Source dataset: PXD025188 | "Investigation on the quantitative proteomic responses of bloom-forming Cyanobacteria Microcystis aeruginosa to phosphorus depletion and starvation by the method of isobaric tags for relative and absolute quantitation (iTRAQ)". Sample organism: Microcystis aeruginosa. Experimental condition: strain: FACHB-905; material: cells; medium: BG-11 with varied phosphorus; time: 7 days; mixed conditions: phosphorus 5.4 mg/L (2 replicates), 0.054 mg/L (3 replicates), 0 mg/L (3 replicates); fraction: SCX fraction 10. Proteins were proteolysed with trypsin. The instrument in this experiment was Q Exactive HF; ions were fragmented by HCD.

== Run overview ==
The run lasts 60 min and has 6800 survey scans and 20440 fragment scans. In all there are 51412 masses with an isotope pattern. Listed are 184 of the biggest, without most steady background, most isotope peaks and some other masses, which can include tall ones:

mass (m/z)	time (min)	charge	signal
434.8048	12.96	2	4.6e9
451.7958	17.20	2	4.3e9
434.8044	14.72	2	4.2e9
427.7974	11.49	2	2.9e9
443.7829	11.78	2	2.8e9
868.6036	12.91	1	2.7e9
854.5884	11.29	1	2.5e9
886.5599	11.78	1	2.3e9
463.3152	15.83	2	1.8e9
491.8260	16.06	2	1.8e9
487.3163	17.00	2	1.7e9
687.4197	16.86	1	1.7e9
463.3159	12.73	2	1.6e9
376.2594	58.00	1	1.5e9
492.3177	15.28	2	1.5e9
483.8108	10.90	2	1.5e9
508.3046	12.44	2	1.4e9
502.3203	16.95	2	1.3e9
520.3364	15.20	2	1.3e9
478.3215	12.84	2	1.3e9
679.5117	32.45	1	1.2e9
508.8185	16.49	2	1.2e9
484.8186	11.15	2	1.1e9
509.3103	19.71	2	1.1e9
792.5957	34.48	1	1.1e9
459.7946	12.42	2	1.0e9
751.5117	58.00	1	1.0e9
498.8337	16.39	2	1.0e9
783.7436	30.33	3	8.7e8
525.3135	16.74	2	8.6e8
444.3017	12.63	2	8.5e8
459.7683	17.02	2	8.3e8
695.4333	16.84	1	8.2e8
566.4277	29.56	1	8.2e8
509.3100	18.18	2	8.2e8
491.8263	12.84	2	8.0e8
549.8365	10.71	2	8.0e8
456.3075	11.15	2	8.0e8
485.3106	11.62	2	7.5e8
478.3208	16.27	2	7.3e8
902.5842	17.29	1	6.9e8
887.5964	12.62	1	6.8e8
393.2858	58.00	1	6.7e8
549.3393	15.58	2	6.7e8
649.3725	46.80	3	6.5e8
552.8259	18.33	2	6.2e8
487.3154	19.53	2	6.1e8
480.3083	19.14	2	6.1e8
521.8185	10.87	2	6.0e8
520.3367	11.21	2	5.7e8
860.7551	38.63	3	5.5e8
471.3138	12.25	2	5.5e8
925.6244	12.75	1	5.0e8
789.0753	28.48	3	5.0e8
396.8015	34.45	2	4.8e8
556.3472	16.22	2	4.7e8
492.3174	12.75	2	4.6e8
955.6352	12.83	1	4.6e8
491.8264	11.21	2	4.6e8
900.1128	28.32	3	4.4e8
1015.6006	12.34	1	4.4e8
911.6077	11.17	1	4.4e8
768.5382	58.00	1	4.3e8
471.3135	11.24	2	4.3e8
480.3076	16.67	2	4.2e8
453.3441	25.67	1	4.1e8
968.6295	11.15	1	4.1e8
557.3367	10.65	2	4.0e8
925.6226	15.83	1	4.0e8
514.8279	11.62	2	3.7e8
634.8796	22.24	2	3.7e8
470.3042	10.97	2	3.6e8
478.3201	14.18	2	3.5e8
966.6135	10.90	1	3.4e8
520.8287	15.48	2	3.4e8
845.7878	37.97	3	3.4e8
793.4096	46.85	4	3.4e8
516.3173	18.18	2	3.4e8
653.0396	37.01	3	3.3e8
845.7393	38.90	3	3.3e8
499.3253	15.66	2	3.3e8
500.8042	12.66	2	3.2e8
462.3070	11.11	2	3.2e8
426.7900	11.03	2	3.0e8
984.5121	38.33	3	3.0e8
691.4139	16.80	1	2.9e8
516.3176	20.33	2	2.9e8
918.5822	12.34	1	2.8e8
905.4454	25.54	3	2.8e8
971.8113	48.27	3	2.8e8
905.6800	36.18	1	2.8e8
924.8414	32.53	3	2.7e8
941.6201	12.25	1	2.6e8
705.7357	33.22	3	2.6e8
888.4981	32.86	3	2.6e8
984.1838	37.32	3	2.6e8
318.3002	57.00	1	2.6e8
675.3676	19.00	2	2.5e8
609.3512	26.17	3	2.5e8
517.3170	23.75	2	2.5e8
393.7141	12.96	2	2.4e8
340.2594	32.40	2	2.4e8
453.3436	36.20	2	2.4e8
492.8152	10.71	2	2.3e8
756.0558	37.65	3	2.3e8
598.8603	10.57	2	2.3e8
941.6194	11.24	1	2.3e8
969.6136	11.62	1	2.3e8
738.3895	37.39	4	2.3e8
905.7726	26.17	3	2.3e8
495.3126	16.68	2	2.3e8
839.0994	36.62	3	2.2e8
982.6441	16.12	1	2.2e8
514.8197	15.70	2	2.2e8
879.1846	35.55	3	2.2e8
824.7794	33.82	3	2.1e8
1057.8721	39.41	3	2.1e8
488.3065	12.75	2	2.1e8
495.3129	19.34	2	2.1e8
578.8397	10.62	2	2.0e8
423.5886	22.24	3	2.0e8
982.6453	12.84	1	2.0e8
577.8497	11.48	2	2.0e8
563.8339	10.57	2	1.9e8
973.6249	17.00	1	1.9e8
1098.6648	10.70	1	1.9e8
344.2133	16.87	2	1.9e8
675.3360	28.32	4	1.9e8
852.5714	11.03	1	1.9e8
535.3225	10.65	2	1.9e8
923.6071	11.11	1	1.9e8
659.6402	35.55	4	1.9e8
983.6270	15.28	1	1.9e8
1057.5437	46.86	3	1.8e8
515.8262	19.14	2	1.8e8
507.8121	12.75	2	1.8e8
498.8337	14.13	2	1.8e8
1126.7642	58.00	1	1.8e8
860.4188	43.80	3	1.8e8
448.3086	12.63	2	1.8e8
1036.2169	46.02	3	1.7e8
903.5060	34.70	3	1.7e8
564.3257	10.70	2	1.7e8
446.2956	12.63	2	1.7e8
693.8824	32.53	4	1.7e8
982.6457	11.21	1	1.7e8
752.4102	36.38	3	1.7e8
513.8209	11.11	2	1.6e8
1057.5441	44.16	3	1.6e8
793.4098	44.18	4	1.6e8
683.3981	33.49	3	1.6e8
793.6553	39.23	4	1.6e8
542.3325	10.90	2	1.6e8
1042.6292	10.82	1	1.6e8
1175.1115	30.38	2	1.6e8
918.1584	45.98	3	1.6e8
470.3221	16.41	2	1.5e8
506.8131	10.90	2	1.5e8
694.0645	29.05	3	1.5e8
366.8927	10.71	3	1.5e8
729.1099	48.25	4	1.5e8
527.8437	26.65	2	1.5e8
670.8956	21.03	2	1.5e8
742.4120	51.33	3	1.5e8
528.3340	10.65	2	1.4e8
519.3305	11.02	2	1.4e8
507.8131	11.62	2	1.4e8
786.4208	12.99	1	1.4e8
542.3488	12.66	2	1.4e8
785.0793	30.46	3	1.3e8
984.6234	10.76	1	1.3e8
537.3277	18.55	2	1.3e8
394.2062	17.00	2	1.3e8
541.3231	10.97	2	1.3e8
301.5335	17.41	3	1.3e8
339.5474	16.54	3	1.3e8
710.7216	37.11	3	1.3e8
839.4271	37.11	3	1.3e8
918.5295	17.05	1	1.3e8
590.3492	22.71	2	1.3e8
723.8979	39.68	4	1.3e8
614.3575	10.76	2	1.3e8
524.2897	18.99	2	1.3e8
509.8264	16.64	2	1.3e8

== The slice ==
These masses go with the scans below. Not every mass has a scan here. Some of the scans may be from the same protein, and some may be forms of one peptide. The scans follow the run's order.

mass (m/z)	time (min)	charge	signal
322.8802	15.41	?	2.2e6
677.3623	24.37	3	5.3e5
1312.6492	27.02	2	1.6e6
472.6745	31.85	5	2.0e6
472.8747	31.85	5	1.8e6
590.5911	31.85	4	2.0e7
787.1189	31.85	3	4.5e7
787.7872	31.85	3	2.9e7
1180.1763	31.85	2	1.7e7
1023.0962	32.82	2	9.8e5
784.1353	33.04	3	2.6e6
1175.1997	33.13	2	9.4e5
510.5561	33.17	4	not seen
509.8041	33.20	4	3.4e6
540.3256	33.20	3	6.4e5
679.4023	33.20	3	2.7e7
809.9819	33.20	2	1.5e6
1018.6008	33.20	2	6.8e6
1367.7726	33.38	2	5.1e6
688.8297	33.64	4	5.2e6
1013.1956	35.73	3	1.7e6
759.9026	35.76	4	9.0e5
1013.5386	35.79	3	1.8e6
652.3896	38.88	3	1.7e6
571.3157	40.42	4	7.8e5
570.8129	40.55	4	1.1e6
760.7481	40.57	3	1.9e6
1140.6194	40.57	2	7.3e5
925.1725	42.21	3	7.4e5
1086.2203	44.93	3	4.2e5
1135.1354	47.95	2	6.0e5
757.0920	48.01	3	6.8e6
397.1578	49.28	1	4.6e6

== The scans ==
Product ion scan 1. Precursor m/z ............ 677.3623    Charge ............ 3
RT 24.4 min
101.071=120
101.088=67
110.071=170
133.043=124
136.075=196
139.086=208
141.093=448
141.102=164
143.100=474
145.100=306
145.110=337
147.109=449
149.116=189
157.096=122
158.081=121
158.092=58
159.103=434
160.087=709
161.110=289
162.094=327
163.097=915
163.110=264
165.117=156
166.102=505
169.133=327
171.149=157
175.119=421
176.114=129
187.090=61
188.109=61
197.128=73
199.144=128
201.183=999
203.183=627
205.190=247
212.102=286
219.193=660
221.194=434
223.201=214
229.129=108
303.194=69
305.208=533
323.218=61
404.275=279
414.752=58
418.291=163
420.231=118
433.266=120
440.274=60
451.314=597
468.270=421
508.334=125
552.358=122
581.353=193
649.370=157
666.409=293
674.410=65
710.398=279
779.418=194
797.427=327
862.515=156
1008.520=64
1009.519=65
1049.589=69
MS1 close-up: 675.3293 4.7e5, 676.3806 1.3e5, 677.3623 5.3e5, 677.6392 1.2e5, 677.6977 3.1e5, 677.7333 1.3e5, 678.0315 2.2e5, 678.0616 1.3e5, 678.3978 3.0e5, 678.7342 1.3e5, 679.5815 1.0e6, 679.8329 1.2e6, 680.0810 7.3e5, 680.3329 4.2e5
Peaks accounted for: immonium C(cam) = 133.043, immonium Y = 136.075, whole tag = 305.208, a1 = 440.274, y1 = 451.314, b1 = 468.270, y2 = 552.358, b2 = 581.353, y3-NH3 = 649.370, y3 = 666.409, b3 = 710.398, b4-H2O = 779.418, b4 = 797.427, y5 = 862.515, b6 = 1008.520, b6 isotope = 1009.519
Likeliest peptide: [+304.2054]-YLESPNC[+57.0215]PVNTK[+304.2054] - near certain, 99%
From: Carbamoyl phosphate synthase large chain (pyrA, B0JWX7)

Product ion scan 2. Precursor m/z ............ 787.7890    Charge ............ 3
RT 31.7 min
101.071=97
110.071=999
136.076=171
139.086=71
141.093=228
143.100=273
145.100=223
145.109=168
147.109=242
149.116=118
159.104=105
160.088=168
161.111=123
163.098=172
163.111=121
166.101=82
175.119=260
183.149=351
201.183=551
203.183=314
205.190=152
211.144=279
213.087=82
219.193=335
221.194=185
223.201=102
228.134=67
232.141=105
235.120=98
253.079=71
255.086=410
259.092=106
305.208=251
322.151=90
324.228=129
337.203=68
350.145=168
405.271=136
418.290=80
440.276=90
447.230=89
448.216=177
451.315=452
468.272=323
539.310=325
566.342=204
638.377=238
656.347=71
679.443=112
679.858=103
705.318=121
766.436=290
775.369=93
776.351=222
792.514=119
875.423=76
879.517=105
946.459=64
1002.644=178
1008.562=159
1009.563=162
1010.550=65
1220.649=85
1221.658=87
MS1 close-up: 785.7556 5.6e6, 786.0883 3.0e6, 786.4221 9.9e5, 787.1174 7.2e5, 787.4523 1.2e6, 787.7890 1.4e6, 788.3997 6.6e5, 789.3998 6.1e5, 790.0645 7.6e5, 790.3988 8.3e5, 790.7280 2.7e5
Peaks accounted for: immonium Q = 101.071, immonium H = 110.071, immonium Y = 136.076, PIL internal = 324.228, PDH internal = 350.145, a1 = 440.276, y1 = 451.315, b1 = 468.272, b2 = 539.310, y2 = 566.342, b3 = 638.377, b4 = 766.436, y4 = 792.514, b5 = 879.517, y6 = 1002.644, b6 = 1008.562, b6 isotope = 1009.563, b8 = 1220.649, b8 isotope = 1221.658
Likeliest peptide: [+304.2054]-YAVQIEPDHPILIDK[+304.2054] via the M+2 peak - near certain, 99%
From: Carbamoyl phosphate synthase large chain (pyrA, B0JWX7)

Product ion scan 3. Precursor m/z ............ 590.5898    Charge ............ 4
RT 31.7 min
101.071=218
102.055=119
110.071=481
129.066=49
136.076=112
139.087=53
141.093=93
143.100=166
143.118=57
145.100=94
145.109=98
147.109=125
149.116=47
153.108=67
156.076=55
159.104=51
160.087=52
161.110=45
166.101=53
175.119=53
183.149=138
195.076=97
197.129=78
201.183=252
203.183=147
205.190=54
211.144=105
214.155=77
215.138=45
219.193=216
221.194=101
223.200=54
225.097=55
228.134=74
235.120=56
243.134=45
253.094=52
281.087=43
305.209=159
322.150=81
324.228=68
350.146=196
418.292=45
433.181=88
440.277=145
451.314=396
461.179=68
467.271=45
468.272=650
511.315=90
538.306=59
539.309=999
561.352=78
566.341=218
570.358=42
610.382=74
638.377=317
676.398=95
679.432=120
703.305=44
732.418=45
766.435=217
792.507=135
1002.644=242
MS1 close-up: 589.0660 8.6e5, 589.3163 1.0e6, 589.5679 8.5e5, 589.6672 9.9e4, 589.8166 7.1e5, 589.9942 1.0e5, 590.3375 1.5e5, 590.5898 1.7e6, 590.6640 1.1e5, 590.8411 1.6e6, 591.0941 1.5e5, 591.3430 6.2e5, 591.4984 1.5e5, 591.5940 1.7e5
Peaks accounted for: immonium Q = 101.071, immonium E = 102.055, immonium H = 110.071, immonium Y = 136.076, PI-CO internal = 183.149, PI internal = 211.144, IE-CO internal = 215.138, DH-CO internal = 225.097, VQ internal = 228.134, IE internal = 243.134, DH internal = 253.094, whole tag = 305.209, PIL internal = 324.228, PDH internal = 350.146, a1 = 440.277, y1 = 451.314, b1 = 468.272, a2 = 511.315, b2 = 539.309, y7-H2O++ = 561.352, y2 = 566.341, y7++ = 570.358, a3 = 610.382, b3 = 638.377, y9++ = 676.398, b4 = 766.435, y4 = 792.507, y6 = 1002.644
Likeliest peptide: [+304.2054]-YAVQIEPDHPILIDK[+304.2054] - near certain, 99%
From: Carbamoyl phosphate synthase large chain (pyrA, B0JWX7)

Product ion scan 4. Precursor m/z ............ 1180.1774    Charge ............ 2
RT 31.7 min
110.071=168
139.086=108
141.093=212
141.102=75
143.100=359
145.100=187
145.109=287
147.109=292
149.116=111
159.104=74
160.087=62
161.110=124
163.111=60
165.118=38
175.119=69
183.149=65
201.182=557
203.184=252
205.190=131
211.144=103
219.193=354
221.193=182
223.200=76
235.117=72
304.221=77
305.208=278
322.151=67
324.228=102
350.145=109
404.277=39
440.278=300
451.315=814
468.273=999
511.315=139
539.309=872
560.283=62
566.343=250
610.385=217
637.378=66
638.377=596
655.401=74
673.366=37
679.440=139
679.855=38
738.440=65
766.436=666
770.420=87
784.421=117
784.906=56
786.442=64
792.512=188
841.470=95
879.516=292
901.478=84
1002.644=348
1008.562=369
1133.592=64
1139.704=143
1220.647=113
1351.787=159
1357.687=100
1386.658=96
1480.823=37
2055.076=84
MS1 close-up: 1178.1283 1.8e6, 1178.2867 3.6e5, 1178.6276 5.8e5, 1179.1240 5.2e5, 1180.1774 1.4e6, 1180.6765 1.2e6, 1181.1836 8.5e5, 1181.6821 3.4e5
Same neutral mass as scan 3, in a different charge state and at about the same time. Recurring here: that scan's b1, b2, b3, b4, y1, y2, y4 and y6.
Peaks accounted for: immonium H = 110.071, PI-CO internal = 183.149, PI internal = 211.144, HP internal = 235.117, whole tag = 305.208, PIL internal = 324.228, PDH internal = 350.145, a1 = 440.278, y1 = 451.315, b1 = 468.273, a2 = 511.315, b2 = 539.309, PDHPI internal = 560.283, y2 = 566.343, a3 = 610.385, b3 = 638.377, PDHPIL internal = 673.366, a4 = 738.440, b4 = 766.436, b11++ = 784.421, y4 = 792.512, b5 = 879.516, y6 = 1002.644, b6 = 1008.562, y7 = 1139.704, b8 = 1220.647, y9 = 1351.787, b9 = 1357.687, y10 = 1480.823
Likeliest peptide: [+304.2054]-YAVQIEPDHPILIDK[+304.2054] - near certain, 99%
From: Carbamoyl phosphate synthase large chain (pyrA, B0JWX7)

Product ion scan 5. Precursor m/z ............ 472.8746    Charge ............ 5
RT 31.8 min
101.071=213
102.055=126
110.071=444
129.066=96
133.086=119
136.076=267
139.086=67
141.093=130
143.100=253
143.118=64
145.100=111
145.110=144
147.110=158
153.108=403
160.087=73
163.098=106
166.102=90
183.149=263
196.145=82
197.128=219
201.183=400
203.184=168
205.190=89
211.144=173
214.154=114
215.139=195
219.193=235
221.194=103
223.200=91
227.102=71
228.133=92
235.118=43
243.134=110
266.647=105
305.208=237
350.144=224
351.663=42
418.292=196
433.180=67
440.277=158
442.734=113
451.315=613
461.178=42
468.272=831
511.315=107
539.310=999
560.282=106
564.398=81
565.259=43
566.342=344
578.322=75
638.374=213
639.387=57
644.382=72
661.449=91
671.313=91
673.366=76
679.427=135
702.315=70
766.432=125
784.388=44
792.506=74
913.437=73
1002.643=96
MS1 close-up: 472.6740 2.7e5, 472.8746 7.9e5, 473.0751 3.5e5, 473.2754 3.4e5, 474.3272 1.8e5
Peaks accounted for: immonium Q = 101.071, immonium E = 102.055, immonium H = 110.071, immonium Y = 136.076, PI-CO internal = 183.149, PI internal = 211.144, IE-CO internal = 215.139, EP internal = 227.102, VQ internal = 228.133, HP internal = 235.118, IE internal = 243.134, whole tag = 305.208, PDH internal = 350.144, a1 = 440.277, y1 = 451.315, b1 = 468.272, a2 = 511.315, b2 = 539.310, PDHPI internal = 560.282, y2 = 566.342, b3 = 638.374, PDHPIL internal = 673.366, y3 = 679.427, b4 = 766.432, y4 = 792.506, y6 = 1002.643
Likeliest peptide: [+304.2054]-YAVQIEPDHPILIDK[+304.2054] via the M+1 peak - near certain, 99%
From: Carbamoyl phosphate synthase large chain (pyrA, B0JWX7)

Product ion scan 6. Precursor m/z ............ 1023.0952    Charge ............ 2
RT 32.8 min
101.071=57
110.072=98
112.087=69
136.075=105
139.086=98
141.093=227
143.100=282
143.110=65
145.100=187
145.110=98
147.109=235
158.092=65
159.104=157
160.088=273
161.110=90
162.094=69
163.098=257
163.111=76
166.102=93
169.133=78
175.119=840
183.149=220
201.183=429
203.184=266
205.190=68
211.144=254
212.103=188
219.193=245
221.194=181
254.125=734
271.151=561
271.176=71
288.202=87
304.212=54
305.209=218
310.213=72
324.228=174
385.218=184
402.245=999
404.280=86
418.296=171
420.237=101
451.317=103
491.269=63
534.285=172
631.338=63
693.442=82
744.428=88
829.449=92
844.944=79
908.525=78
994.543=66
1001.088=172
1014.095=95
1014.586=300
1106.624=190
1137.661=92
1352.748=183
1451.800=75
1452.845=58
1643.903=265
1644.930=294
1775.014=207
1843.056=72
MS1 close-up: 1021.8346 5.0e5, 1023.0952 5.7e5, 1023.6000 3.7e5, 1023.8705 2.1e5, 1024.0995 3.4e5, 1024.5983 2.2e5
Peaks accounted for: immonium R-NH3 = 112.087, y1-NH3 = 158.092, y1 = 175.119, PI-CO internal = 183.149, PI internal = 211.144, GGP internal = 212.103, b2-NH3 = 254.125, b2 = 271.151, y2-NH3 = 271.176, y2 = 288.202, PVI internal = 310.213, PIL internal = 324.228, y3-NH3 = 385.218, y3 = 402.245, b6 = 693.442, b9 = 908.525, precursor-H2O++ = 1014.095, precursor-NH3++ = 1014.586, b11 = 1106.624, y10 = 1137.661, y13 = 1352.748, y14 = 1451.800, y17 = 1775.014
Likeliest peptide: NRPILVTGGPTPVIIDNIR - very likely, 90%
From: Pantothenate metabolism flavoprotein (MAE_45320, B0JTQ1)

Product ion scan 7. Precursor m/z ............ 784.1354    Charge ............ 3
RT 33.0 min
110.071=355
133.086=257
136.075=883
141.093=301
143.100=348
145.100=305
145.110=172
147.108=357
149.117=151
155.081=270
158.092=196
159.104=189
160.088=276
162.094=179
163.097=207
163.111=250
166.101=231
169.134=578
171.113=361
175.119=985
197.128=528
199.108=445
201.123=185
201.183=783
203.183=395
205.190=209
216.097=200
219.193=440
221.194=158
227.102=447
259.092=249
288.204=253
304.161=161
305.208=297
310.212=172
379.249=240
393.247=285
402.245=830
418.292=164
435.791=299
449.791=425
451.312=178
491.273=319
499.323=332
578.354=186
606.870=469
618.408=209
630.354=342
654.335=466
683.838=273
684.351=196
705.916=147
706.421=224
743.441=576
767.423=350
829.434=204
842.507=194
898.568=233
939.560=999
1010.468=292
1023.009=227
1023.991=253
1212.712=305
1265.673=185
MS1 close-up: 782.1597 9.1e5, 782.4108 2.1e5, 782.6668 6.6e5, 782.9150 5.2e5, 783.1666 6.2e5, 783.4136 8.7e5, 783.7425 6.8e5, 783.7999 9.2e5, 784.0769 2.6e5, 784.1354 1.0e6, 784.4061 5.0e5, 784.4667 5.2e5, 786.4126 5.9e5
Peaks accounted for: y1-NH3 = 158.092, y1 = 175.119, TGG internal = 216.097, y2 = 288.204, PVI internal = 310.212, b4++ = 393.247, y3 = 402.245, b5++ = 449.791, b6++ = 499.323, b8++ = 578.354, b9++ = 606.870, y5 = 630.354, b11++ = 705.916, b11++ isotope = 706.421, y6 = 743.441, y7 = 842.507, b5 = 898.568, y8 = 939.560, b9 = 1212.712
Likeliest peptide: [+304.2054]-NRPILVTGGPTPVIIDNIR via the M+1 peak - near certain, 99%
From: Pantothenate metabolism flavoprotein (MAE_45320, B0JTQ1)

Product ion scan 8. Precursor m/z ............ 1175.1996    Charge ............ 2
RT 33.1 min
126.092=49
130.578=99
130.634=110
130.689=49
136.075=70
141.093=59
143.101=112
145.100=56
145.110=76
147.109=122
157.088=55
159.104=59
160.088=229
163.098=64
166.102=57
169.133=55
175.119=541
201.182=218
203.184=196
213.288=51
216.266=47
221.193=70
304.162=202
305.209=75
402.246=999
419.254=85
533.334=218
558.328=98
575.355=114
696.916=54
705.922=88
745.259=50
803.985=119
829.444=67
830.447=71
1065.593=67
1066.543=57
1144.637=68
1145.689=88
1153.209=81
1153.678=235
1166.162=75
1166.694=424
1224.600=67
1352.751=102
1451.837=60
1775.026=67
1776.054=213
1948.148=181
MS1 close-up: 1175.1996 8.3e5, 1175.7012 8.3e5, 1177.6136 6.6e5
Relative to scan 6, this peptide measures about 304.21 Da heavier. The peaks in common include that scan's y1, y3, y13 and y17. Moved by the same mass: that scan's b2 to 575.355.
Peaks accounted for: y1 = 175.119, y3 = 402.246, b1 = 419.254, b2-NH3 = 558.328, b2 = 575.355, b11-H2O++ = 696.916, b11++ = 705.922, b13++ = 803.985, precursor-NH3++ = 1166.694, y13 = 1352.751, y14 = 1451.837, y17 = 1775.026, b16 = 1948.148
Likeliest peptide: [+304.2054]-NRPILVTGGPTPVIIDNIR - very likely, 90%
From: Pantothenate metabolism flavoprotein (MAE_45320, B0JTQ1)

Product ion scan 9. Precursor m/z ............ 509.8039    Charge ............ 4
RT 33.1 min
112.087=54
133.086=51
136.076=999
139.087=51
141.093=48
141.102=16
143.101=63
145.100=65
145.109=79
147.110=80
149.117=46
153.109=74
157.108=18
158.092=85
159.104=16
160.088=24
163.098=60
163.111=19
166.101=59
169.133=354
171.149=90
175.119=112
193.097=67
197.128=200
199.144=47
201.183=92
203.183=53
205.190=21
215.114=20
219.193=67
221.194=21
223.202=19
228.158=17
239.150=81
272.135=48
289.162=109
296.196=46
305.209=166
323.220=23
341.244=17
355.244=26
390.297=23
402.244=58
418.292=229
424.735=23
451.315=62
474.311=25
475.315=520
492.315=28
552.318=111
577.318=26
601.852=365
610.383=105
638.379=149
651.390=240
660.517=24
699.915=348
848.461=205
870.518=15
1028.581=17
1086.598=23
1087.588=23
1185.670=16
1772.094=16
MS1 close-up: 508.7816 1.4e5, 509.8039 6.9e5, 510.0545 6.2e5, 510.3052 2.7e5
Peaks accounted for: immonium R-NH3 = 112.087, immonium Y = 136.076, y1-H2O = 157.108, y1-NH3 = 158.092, PV-CO internal = 169.133, VV-CO internal = 171.149, y1 = 175.119, PV internal = 197.128, VV internal = 199.144, y2-NH3 = 215.114, y3-NH3 = 272.135, y3 = 289.162, PVV internal = 296.196, VVR internal = 355.244, a1 = 390.297, y4 = 402.244, b1 = 418.292, y8++ = 424.735, b2 = 475.315, y10++ = 552.318, y11++ = 601.852, a3 = 610.383, b3 = 638.379, y12++ = 651.390, y13++ = 699.915, y8 = 848.461, y10-NH3 = 1086.598, y11-NH3 = 1185.670
Likeliest peptide: [+304.2054]-IGYPVVVRPSYVLGGR - near certain, 99%
From: Carbamoyl phosphate synthase large chain (pyrA, B0JWX7)

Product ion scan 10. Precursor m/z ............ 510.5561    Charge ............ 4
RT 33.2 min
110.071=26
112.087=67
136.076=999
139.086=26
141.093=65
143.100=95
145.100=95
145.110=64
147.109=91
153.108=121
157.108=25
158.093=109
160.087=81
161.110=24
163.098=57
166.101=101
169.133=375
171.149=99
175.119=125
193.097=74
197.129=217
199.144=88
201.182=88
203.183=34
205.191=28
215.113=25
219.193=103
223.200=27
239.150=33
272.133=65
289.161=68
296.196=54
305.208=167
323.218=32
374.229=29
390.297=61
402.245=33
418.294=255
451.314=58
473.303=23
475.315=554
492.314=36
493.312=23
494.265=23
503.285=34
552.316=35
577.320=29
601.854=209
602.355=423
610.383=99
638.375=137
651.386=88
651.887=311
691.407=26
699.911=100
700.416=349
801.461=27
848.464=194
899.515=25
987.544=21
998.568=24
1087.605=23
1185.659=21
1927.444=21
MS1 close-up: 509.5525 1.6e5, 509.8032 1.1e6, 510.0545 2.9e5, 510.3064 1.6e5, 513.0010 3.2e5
Peaks accounted for: immonium R-NH3 = 112.087, immonium Y = 136.076, y1-H2O = 157.108, y1-NH3 = 158.093, PV-CO internal = 169.133, VV-CO internal = 171.149, y1 = 175.119, PV internal = 197.129, VV internal = 199.144, y2-NH3 = 215.113, y3-NH3 = 272.133, y3 = 289.161, PVV internal = 296.196, a1 = 390.297, y4 = 402.245, b1 = 418.294, b2 = 475.315, y9-NH3++ = 494.265, y10++ = 552.316, y11++ = 601.854, y11++ isotope = 602.355, a3 = 610.383, b3 = 638.375, y12++ = 651.386, y12++ isotope = 651.887, y13-NH3++ = 691.407, y13++ = 699.911, y13++ isotope = 700.416, y8 = 848.464, y9-NH3 = 987.544, y11-NH3 = 1185.659
Likeliest peptide: [+304.2054]-IGYPVVVRPSYVLGGR via the M+3 peak - near certain, 99%
From: Carbamoyl phosphate synthase large chain (pyrA, B0JWX7)

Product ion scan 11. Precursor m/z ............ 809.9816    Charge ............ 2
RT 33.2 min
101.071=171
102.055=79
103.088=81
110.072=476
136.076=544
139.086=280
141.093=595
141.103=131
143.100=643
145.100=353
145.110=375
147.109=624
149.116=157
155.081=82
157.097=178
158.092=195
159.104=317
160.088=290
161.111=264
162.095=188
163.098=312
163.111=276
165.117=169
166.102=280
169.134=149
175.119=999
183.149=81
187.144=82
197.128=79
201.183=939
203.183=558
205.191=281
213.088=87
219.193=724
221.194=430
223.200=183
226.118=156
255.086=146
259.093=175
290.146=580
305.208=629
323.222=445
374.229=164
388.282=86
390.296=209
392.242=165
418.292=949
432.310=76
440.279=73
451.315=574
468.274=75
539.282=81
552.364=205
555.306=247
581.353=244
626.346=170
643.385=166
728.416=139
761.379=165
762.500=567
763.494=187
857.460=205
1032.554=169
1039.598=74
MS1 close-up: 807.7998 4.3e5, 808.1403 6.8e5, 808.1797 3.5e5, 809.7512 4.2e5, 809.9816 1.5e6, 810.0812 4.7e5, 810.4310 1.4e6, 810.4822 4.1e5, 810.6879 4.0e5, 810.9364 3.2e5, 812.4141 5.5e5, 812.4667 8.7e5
Peaks accounted for: immonium E = 102.055, immonium Y = 136.076, whole tag = 305.208, a1 = 390.296, b1 = 418.292, y1 = 451.315, y2 = 552.364, b2 = 581.353, b3 = 728.416, y4 = 762.500, b4 = 857.460
Likeliest peptide: [+304.2054]-LYFEPLTK[+304.2054] - near certain, 99%
From: Carbamoyl phosphate synthase large chain (pyrA, B0JWX7)

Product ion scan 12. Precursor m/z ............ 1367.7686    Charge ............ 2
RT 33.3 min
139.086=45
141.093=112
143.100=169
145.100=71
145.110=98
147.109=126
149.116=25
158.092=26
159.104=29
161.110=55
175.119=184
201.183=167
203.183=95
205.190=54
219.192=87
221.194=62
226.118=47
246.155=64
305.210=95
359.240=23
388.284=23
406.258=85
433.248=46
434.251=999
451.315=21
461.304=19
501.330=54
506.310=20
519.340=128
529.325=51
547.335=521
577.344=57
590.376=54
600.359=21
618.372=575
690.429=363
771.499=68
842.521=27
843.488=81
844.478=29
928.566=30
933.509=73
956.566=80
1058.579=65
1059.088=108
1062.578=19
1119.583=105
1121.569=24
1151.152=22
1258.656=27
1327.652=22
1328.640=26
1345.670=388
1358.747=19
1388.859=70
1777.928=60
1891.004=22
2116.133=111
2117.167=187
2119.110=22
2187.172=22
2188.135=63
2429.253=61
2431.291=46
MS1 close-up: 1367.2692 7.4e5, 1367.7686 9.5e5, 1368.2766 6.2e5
Peaks accounted for: y1-NH3 = 158.092, y1 = 175.119, PQ internal = 226.118, y2 = 246.155, whole tag = 305.210, y3 = 359.240, a1 = 406.258, b1 = 434.251, y4 = 506.310, a2 = 519.340, b2-H2O = 529.325, b2 = 547.335, y5 = 577.344, a3 = 590.376, b3-H2O = 600.359, b3 = 618.372, y6 = 690.429, PQIK[+304.2054] internal = 771.499, b5 = 843.488, y8 = 933.509, b6 = 956.566, y16++ = 1058.579, y16++ isotope = 1059.088, y9 = 1062.578, y10 = 1119.583, y12-H2O = 1327.652, y12-NH3 = 1328.640, y12 = 1345.670, precursor-NH3++ = 1358.747, b7 = 1388.859, y16 = 2116.133, y17 = 2187.172
Likeliest peptide: [+304.2054]-EIAPQIK[+304.2054]PEGEQDIAFLAR via the M+1 peak - very likely, 90%
From: TPR repeat protein (MAE_61180, B0JK86)

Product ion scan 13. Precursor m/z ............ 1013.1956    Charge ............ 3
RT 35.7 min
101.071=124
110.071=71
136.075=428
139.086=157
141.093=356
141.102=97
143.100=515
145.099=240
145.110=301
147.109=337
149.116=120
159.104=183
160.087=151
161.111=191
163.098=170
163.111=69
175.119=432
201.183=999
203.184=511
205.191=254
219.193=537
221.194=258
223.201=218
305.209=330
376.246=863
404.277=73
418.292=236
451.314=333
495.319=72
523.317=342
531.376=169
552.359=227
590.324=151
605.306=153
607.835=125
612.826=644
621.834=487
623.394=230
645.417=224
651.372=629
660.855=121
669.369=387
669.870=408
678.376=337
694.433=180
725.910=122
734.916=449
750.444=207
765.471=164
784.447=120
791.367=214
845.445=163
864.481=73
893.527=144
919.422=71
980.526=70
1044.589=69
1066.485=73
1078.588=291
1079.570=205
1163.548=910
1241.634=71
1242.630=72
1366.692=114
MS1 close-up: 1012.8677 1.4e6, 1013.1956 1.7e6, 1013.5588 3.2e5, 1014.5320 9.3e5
Peaks accounted for: immonium Q = 101.071, immonium Y = 136.075, y1 = 175.119, whole tag = 305.209, b1 = 376.246, a2 = 495.319, b2 = 523.317, y5 = 605.306, a3 = 623.394, b3 = 651.372, b4 = 750.444, y7 = 791.367, b6 = 864.481, y8 = 919.422, y9 = 1066.485, b8 = 1078.588, y10 = 1163.548, b9 = 1241.634, b9 isotope = 1242.630
Likeliest peptide: [+304.2054]-AFQVGGVDYISK[+304.2054]PFQGEEVMAR via the M+1 peak - very likely, 90%
From: histidine kinase (MAE_37480, B0JNZ0)

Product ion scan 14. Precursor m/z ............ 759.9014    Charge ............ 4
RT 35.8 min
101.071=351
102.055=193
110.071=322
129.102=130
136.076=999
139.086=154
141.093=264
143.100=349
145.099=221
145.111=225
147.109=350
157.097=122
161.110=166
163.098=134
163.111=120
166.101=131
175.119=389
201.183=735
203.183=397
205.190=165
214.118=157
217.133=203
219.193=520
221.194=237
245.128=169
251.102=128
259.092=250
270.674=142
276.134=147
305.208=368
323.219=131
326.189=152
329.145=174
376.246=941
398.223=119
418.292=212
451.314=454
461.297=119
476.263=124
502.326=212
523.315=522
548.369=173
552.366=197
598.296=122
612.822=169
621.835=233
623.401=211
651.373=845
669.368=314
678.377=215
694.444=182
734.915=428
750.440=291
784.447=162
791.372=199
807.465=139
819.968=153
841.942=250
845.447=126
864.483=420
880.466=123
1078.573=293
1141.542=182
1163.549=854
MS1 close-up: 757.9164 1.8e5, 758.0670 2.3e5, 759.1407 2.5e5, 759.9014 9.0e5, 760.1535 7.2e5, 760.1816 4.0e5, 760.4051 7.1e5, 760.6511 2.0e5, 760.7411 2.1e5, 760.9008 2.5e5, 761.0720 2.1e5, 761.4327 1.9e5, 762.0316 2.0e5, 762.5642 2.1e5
Peaks accounted for: immonium Q = 101.071, immonium E = 102.055, immonium Y = 136.076, y1 = 175.119, VGG internal = 214.118, GGVD internal = 329.145, b1 = 376.246, y4 = 476.263, b2 = 523.315, b3 = 651.373, b4 = 750.440, y7 = 791.372, b5 = 807.465, y12++ = 841.942, b6 = 864.483, b8 = 1078.573, y10 = 1163.549
Likeliest peptide: [+304.2054]-AFQVGGVDYISK[+304.2054]PFQGEEVMAR - near certain, 99%
From: histidine kinase (MAE_37480, B0JNZ0)

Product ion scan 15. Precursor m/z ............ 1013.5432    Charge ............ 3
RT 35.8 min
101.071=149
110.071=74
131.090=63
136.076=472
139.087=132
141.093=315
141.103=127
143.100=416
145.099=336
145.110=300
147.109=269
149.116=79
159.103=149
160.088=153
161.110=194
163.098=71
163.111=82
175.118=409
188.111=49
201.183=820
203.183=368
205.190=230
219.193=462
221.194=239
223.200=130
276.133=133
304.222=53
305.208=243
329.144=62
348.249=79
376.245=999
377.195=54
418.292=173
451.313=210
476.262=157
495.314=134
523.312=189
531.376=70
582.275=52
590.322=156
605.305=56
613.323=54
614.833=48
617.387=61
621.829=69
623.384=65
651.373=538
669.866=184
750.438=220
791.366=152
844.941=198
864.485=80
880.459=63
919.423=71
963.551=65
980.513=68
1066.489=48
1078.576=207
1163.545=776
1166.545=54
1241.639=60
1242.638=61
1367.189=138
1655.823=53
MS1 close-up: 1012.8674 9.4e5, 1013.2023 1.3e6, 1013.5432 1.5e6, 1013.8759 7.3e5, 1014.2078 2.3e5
Peaks accounted for: immonium Q = 101.071, immonium Y = 136.076, y1 = 175.118, whole tag = 305.208, GGVD internal = 329.144, a1 = 348.249, b1 = 376.245, y3 = 377.195, y4 = 476.262, a2 = 495.314, b2 = 523.312, y10++ = 582.275, y5 = 605.305, SK[+304.2054]P internal = 617.387, a3 = 623.384, b3 = 651.373, b4 = 750.438, y7 = 791.366, b6 = 864.485, y8 = 919.423, b7 = 963.551, y9 = 1066.489, b8 = 1078.576, y10 = 1163.545, b9 = 1241.639, b9 isotope = 1242.638
Likeliest peptide: [+304.2054]-AFQVGGVDYISK[+304.2054]PFQGEEVMAR via the M+2 peak - near certain, 99%
From: histidine kinase (MAE_37480, B0JNZ0)

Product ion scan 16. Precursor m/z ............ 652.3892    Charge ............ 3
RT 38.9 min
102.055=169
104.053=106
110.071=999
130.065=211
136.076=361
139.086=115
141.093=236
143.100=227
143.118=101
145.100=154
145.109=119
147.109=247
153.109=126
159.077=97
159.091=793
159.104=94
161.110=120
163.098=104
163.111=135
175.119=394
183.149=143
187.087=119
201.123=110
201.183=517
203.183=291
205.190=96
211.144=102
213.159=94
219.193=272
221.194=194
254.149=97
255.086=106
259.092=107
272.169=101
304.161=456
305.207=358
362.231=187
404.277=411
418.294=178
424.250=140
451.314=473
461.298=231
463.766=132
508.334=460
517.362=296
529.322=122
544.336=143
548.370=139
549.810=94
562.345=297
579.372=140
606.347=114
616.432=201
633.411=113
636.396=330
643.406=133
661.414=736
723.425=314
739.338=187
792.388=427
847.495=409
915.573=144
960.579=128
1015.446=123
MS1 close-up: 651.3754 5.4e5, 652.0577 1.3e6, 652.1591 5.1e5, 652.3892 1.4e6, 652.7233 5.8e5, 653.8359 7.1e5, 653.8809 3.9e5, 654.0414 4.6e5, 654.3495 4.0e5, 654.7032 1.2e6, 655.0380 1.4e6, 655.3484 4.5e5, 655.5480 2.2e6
Peaks accounted for: immonium W = 159.091, whole tag = 305.207, b1 = 362.231, y1 = 451.314, b2 = 461.298, y2 = 508.334, b3-H2O = 544.336, b3 = 562.345, y3 = 579.372, y4 = 636.396, b4-H2O = 643.406, b4 = 661.414, y5 = 723.425, b5 = 847.495, b6 = 960.579
Likeliest peptide: [+304.2054]-GVTVWLTGLSGAGK[+304.2054] via the M+1 peak - near certain, 99%
From: Adenylyl-sulfate kinase (cysC, B0JL16)

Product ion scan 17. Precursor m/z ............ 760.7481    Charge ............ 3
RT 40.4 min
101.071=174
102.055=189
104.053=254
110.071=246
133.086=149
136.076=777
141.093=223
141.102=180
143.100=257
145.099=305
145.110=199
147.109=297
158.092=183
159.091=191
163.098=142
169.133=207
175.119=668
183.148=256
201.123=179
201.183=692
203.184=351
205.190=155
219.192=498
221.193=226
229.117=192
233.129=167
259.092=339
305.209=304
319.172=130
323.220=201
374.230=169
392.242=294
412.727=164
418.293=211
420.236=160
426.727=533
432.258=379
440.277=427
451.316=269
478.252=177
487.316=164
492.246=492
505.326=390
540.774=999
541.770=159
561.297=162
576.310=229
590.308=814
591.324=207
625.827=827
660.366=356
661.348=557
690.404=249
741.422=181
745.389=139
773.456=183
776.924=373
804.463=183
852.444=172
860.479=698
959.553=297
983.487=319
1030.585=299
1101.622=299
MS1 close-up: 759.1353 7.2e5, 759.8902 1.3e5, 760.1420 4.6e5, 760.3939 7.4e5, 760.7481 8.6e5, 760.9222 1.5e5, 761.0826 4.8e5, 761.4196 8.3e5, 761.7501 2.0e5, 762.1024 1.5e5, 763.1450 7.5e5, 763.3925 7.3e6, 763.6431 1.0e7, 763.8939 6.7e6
Peaks accounted for: immonium E = 102.055, immonium M = 104.053, y1-NH3 = 158.092, y1 = 175.119, SI internal = 201.123, VE internal = 229.117, whole tag = 305.209, y3 = 319.172, a1 = 392.242, b1 = 420.236, b4++ = 426.727, y4 = 432.258, b5++ = 492.246, b6++ = 540.774, y5 = 561.297, b7++ = 590.308, b8++ = 625.827, y6 = 660.366, b9++ = 661.348, b11-H2O++ = 745.389, y7 = 773.456, b4 = 852.444, y8 = 860.479, y9 = 959.553, b5 = 983.487, y10 = 1030.585, y11 = 1101.622
Likeliest peptide: [+304.2054]-DRFEMPVAAVSIVELGSR - near certain, 99%
From: Probable phosphoglycerate mutase (MAE_13370, B0JTX1)

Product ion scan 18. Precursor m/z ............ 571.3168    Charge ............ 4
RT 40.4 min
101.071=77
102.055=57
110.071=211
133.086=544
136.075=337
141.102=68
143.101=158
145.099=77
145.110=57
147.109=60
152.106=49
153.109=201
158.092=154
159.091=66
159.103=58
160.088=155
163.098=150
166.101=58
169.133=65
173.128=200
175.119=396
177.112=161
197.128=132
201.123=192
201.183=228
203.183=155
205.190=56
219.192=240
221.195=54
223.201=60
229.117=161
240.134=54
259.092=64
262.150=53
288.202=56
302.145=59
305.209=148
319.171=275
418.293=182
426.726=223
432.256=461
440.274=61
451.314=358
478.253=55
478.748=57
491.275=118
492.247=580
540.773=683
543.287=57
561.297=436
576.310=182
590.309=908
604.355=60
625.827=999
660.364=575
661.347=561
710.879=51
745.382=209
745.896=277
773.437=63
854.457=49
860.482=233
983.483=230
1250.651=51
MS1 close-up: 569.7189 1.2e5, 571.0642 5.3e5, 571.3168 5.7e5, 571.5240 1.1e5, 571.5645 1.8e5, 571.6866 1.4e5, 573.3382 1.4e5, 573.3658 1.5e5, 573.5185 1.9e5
Peaks accounted for: immonium E = 102.055, y1-NH3 = 158.092, y3++ = 160.088, PV-CO internal = 169.133, SI-CO internal = 173.128, y1 = 175.119, PV internal = 197.128, SI internal = 201.123, VE internal = 229.117, y2 = 262.150, y3-NH3 = 302.145, y3 = 319.171, b4++ = 426.726, y4 = 432.256, b5++ = 492.247, b6++ = 540.773, y5-H2O = 543.287, y5 = 561.297, b7++ = 590.309, b8++ = 625.827, y6 = 660.364, b9++ = 661.347, b10++ = 710.879, b11-H2O++ = 745.382, y8 = 860.482, b5 = 983.483, b8 = 1250.651
Likeliest peptide: [+304.2054]-DRFEMPVAAVSIVELGSR via the M+2 peak - near certain, 99%
From: Probable phosphoglycerate mutase (MAE_13370, B0JTX1)

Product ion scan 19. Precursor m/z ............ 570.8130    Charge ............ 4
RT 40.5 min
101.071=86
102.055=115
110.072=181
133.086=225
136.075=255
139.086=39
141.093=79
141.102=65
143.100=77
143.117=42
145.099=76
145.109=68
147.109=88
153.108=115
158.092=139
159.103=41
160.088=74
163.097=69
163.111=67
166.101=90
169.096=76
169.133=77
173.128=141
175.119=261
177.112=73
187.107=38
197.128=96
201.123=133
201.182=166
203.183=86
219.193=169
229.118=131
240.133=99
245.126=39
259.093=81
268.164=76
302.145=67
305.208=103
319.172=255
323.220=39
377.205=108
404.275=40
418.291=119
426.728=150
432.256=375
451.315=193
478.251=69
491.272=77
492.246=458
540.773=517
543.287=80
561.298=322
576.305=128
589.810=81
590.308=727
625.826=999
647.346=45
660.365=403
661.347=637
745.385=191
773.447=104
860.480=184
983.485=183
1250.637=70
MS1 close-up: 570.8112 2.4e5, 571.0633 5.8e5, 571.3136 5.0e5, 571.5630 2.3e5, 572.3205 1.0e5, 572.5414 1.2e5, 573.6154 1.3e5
Same neutral mass as scan 17, at another charge and at about the same time. Recurring here: that scan's b9++, y1, y3, y4, y5, y6, y7 and y8.
Peaks accounted for: immonium E = 102.055, y1-NH3 = 158.092, y3++ = 160.088, VS-H2O internal = 169.096, PV-CO internal = 169.133, SI-CO internal = 173.128, y1 = 175.119, VS internal = 187.107, PV internal = 197.128, SI internal = 201.123, VE internal = 229.118, y2-NH3 = 245.126, PVA internal = 268.164, y3-NH3 = 302.145, y3 = 319.172, b4++ = 426.728, y4 = 432.256, b5++ = 492.246, b6++ = 540.773, y5-H2O = 543.287, y5 = 561.298, b7++ = 590.308, b8++ = 625.826, y6 = 660.365, b9++ = 661.347, b11-H2O++ = 745.385, y7 = 773.447, y8 = 860.480, b5 = 983.485, b8 = 1250.637
Likeliest peptide: [+304.2054]-DRFEMPVAAVSIVELGSR - near certain, 99%
From: Probable phosphoglycerate mutase (MAE_13370, B0JTX1)

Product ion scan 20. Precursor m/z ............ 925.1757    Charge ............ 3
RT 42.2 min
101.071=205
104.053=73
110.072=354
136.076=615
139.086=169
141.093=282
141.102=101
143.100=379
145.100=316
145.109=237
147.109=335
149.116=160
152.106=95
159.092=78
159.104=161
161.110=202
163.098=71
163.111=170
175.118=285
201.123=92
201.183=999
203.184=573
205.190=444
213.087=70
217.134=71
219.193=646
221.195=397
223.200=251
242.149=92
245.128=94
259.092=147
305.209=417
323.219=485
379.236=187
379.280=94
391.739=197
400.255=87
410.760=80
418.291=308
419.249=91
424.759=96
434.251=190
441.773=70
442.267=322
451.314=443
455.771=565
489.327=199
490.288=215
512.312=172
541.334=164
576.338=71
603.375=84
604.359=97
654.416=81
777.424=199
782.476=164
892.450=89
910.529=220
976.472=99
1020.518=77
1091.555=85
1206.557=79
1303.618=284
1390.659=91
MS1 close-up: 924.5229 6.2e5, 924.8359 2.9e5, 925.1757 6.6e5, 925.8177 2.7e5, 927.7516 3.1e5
Peaks accounted for: no assignments
Likeliest peptide: unidentified

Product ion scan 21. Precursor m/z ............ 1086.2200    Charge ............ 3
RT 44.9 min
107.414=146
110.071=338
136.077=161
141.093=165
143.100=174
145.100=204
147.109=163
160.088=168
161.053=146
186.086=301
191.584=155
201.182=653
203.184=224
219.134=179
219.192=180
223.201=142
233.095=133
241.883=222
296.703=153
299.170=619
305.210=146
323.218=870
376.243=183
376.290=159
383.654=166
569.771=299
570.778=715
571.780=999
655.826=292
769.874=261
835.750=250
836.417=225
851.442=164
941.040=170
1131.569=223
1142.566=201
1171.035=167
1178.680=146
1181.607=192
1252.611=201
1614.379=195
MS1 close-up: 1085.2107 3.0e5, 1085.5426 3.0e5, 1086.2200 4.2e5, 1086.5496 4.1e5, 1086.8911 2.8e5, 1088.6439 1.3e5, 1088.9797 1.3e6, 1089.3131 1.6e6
Peaks accounted for: no assignments
Likeliest peptide: unidentified

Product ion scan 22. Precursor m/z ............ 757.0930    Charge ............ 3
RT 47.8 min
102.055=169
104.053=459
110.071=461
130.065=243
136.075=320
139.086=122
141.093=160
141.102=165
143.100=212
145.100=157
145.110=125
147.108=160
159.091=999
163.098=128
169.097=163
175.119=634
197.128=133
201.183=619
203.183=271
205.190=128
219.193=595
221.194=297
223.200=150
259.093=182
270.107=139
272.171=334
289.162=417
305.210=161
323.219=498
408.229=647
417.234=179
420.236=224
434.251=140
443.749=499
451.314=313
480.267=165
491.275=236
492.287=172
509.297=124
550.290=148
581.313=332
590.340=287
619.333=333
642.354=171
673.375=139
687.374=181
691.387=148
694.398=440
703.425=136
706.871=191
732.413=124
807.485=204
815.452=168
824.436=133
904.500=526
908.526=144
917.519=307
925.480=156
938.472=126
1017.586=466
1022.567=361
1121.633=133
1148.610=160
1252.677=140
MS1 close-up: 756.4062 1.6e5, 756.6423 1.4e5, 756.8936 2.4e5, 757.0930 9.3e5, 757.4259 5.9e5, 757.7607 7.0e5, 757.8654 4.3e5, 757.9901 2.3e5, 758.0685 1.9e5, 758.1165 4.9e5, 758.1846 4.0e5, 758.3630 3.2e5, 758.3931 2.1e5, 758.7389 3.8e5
Peaks accounted for: immonium E = 102.055, immonium M = 104.053, immonium H = 110.071, y1 = 175.119, y2 = 272.171, whole tag = 305.210, y4 = 480.267, b2 = 491.275, y5 = 581.313, b3 = 619.333, y6 = 694.398, b4 = 732.413, y7 = 807.485, b5-H2O = 815.452, b6 = 904.500, y8 = 908.526, b7 = 1017.586, y9 = 1022.567, y10 = 1121.633, b8 = 1148.610, y11 = 1252.677
Likeliest peptide: [+304.2054]-GEQLTALMVNTILTAHPR - near certain, 99%
From: Mannose-1-phosphate guanyltransferase (MAE_40260, B0JQX9)

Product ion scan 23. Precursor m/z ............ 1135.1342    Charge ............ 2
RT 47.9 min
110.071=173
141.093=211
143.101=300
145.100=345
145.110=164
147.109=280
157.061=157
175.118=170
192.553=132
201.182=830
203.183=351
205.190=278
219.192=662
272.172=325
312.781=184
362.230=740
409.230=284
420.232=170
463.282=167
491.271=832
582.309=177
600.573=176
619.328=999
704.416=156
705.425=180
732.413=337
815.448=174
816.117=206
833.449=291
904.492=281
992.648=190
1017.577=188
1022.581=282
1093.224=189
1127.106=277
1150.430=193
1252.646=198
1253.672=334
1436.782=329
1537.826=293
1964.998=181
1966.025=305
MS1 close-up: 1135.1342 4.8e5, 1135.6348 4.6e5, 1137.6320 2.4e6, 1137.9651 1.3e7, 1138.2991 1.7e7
Same neutral mass as scan 22, at another charge and at about the same time. Shared peaks include that scan's b2, b3, b4, b6, b7, y1, y2 and y9.
Peaks accounted for: immonium H = 110.071, y1 = 175.118, y2 = 272.172, b1 = 362.230, y3 = 409.230, a2 = 463.282, b2 = 491.271, b3 = 619.328, a4 = 704.416, b4 = 732.413, b5-H2O = 815.448, b5 = 833.449, b6 = 904.492, b7 = 1017.577, y9 = 1022.581, y11 = 1252.646, y13 = 1436.782, y14 = 1537.826
Likeliest peptide: [+304.2054]-GEQLTALMVNTILTAHPR - near certain, 99%
From: Mannose-1-phosphate guanyltransferase (MAE_40260, B0JQX9)

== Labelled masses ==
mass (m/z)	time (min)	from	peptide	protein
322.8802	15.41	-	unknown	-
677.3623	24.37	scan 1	[+304.2054]-YLESPNC[+57.0215]PVNTK[+304.2054]	pyrA
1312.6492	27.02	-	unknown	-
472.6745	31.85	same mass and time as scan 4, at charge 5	[+304.2054]-YAVQIEPDHPILIDK[+304.2054]	pyrA
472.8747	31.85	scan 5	[+304.2054]-YAVQIEPDHPILIDK[+304.2054] via the M+1 peak	pyrA
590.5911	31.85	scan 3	[+304.2054]-YAVQIEPDHPILIDK[+304.2054]	pyrA
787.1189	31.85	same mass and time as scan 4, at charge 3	[+304.2054]-YAVQIEPDHPILIDK[+304.2054]	pyrA
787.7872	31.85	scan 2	[+304.2054]-YAVQIEPDHPILIDK[+304.2054] via the M+2 peak	pyrA
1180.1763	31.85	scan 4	[+304.2054]-YAVQIEPDHPILIDK[+304.2054]	pyrA
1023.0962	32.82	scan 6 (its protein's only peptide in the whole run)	NRPILVTGGPTPVIIDNIR	Pantothenate metabolism flavoprotein (B0JTQ1) (rests on one peptide)
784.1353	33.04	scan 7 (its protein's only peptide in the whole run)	[+304.2054]-NRPILVTGGPTPVIIDNIR via the M+1 peak	Pantothenate metabolism flavoprotein (B0JTQ1) (rests on one peptide)
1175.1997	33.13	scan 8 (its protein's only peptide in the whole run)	[+304.2054]-NRPILVTGGPTPVIIDNIR	Pantothenate metabolism flavoprotein (B0JTQ1) (rests on one peptide)
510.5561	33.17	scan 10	[+304.2054]-IGYPVVVRPSYVLGGR via the M+3 peak	pyrA
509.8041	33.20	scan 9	[+304.2054]-IGYPVVVRPSYVLGGR	pyrA
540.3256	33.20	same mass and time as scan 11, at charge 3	[+304.2054]-LYFEPLTK[+304.2054]	pyrA
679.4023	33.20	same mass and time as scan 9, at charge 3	[+304.2054]-IGYPVVVRPSYVLGGR	pyrA
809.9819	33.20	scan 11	[+304.2054]-LYFEPLTK[+304.2054]	pyrA
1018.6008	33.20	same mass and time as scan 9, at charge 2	[+304.2054]-IGYPVVVRPSYVLGGR	pyrA
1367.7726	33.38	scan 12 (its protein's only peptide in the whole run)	[+304.2054]-EIAPQIK[+304.2054]PEGEQDIAFLAR via the M+1 peak	TPR repeat protein (B0JK86) (rests on one peptide)
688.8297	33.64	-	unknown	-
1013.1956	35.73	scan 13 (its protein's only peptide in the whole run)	[+304.2054]-AFQVGGVDYISK[+304.2054]PFQGEEVMAR via the M+1 peak	histidine kinase (B0JNZ0) (rests on one peptide)
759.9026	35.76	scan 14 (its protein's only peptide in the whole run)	[+304.2054]-AFQVGGVDYISK[+304.2054]PFQGEEVMAR	histidine kinase (B0JNZ0) (rests on one peptide)
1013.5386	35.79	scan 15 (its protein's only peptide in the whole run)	[+304.2054]-AFQVGGVDYISK[+304.2054]PFQGEEVMAR via the M+2 peak	histidine kinase (B0JNZ0) (rests on one peptide)
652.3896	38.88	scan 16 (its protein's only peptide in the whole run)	[+304.2054]-GVTVWLTGLSGAGK[+304.2054] via the M+1 peak	cysC (rests on one peptide)
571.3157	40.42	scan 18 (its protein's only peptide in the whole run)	[+304.2054]-DRFEMPVAAVSIVELGSR via the M+2 peak	Probable phosphoglycerate mutase (B0JTX1) (rests on one peptide)
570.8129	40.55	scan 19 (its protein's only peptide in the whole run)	[+304.2054]-DRFEMPVAAVSIVELGSR	Probable phosphoglycerate mutase (B0JTX1) (rests on one peptide)
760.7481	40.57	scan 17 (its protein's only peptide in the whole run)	[+304.2054]-DRFEMPVAAVSIVELGSR	Probable phosphoglycerate mutase (B0JTX1) (rests on one peptide)
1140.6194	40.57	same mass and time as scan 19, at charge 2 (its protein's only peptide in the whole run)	[+304.2054]-DRFEMPVAAVSIVELGSR	Probable phosphoglycerate mutase (B0JTX1) (rests on one peptide)
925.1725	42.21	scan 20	unknown	-
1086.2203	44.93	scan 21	unknown	-
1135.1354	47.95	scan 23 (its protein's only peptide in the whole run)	[+304.2054]-GEQLTALMVNTILTAHPR	Mannose-1-phosphate guanyltransferase (B0JQX9) (rests on one peptide)
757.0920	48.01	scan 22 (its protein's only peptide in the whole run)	[+304.2054]-GEQLTALMVNTILTAHPR	Mannose-1-phosphate guanyltransferase (B0JQX9) (rests on one peptide)
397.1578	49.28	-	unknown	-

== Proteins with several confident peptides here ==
- Scans 1, 2, 3, 4, 5, 9, 10 and 11: 4 peptides of Carbamoyl phosphate synthase large chain (pyrA, B0JWX7). These scans cover residues 615-622, 656-667, 715-730 and 747-761 of its 1081 residues.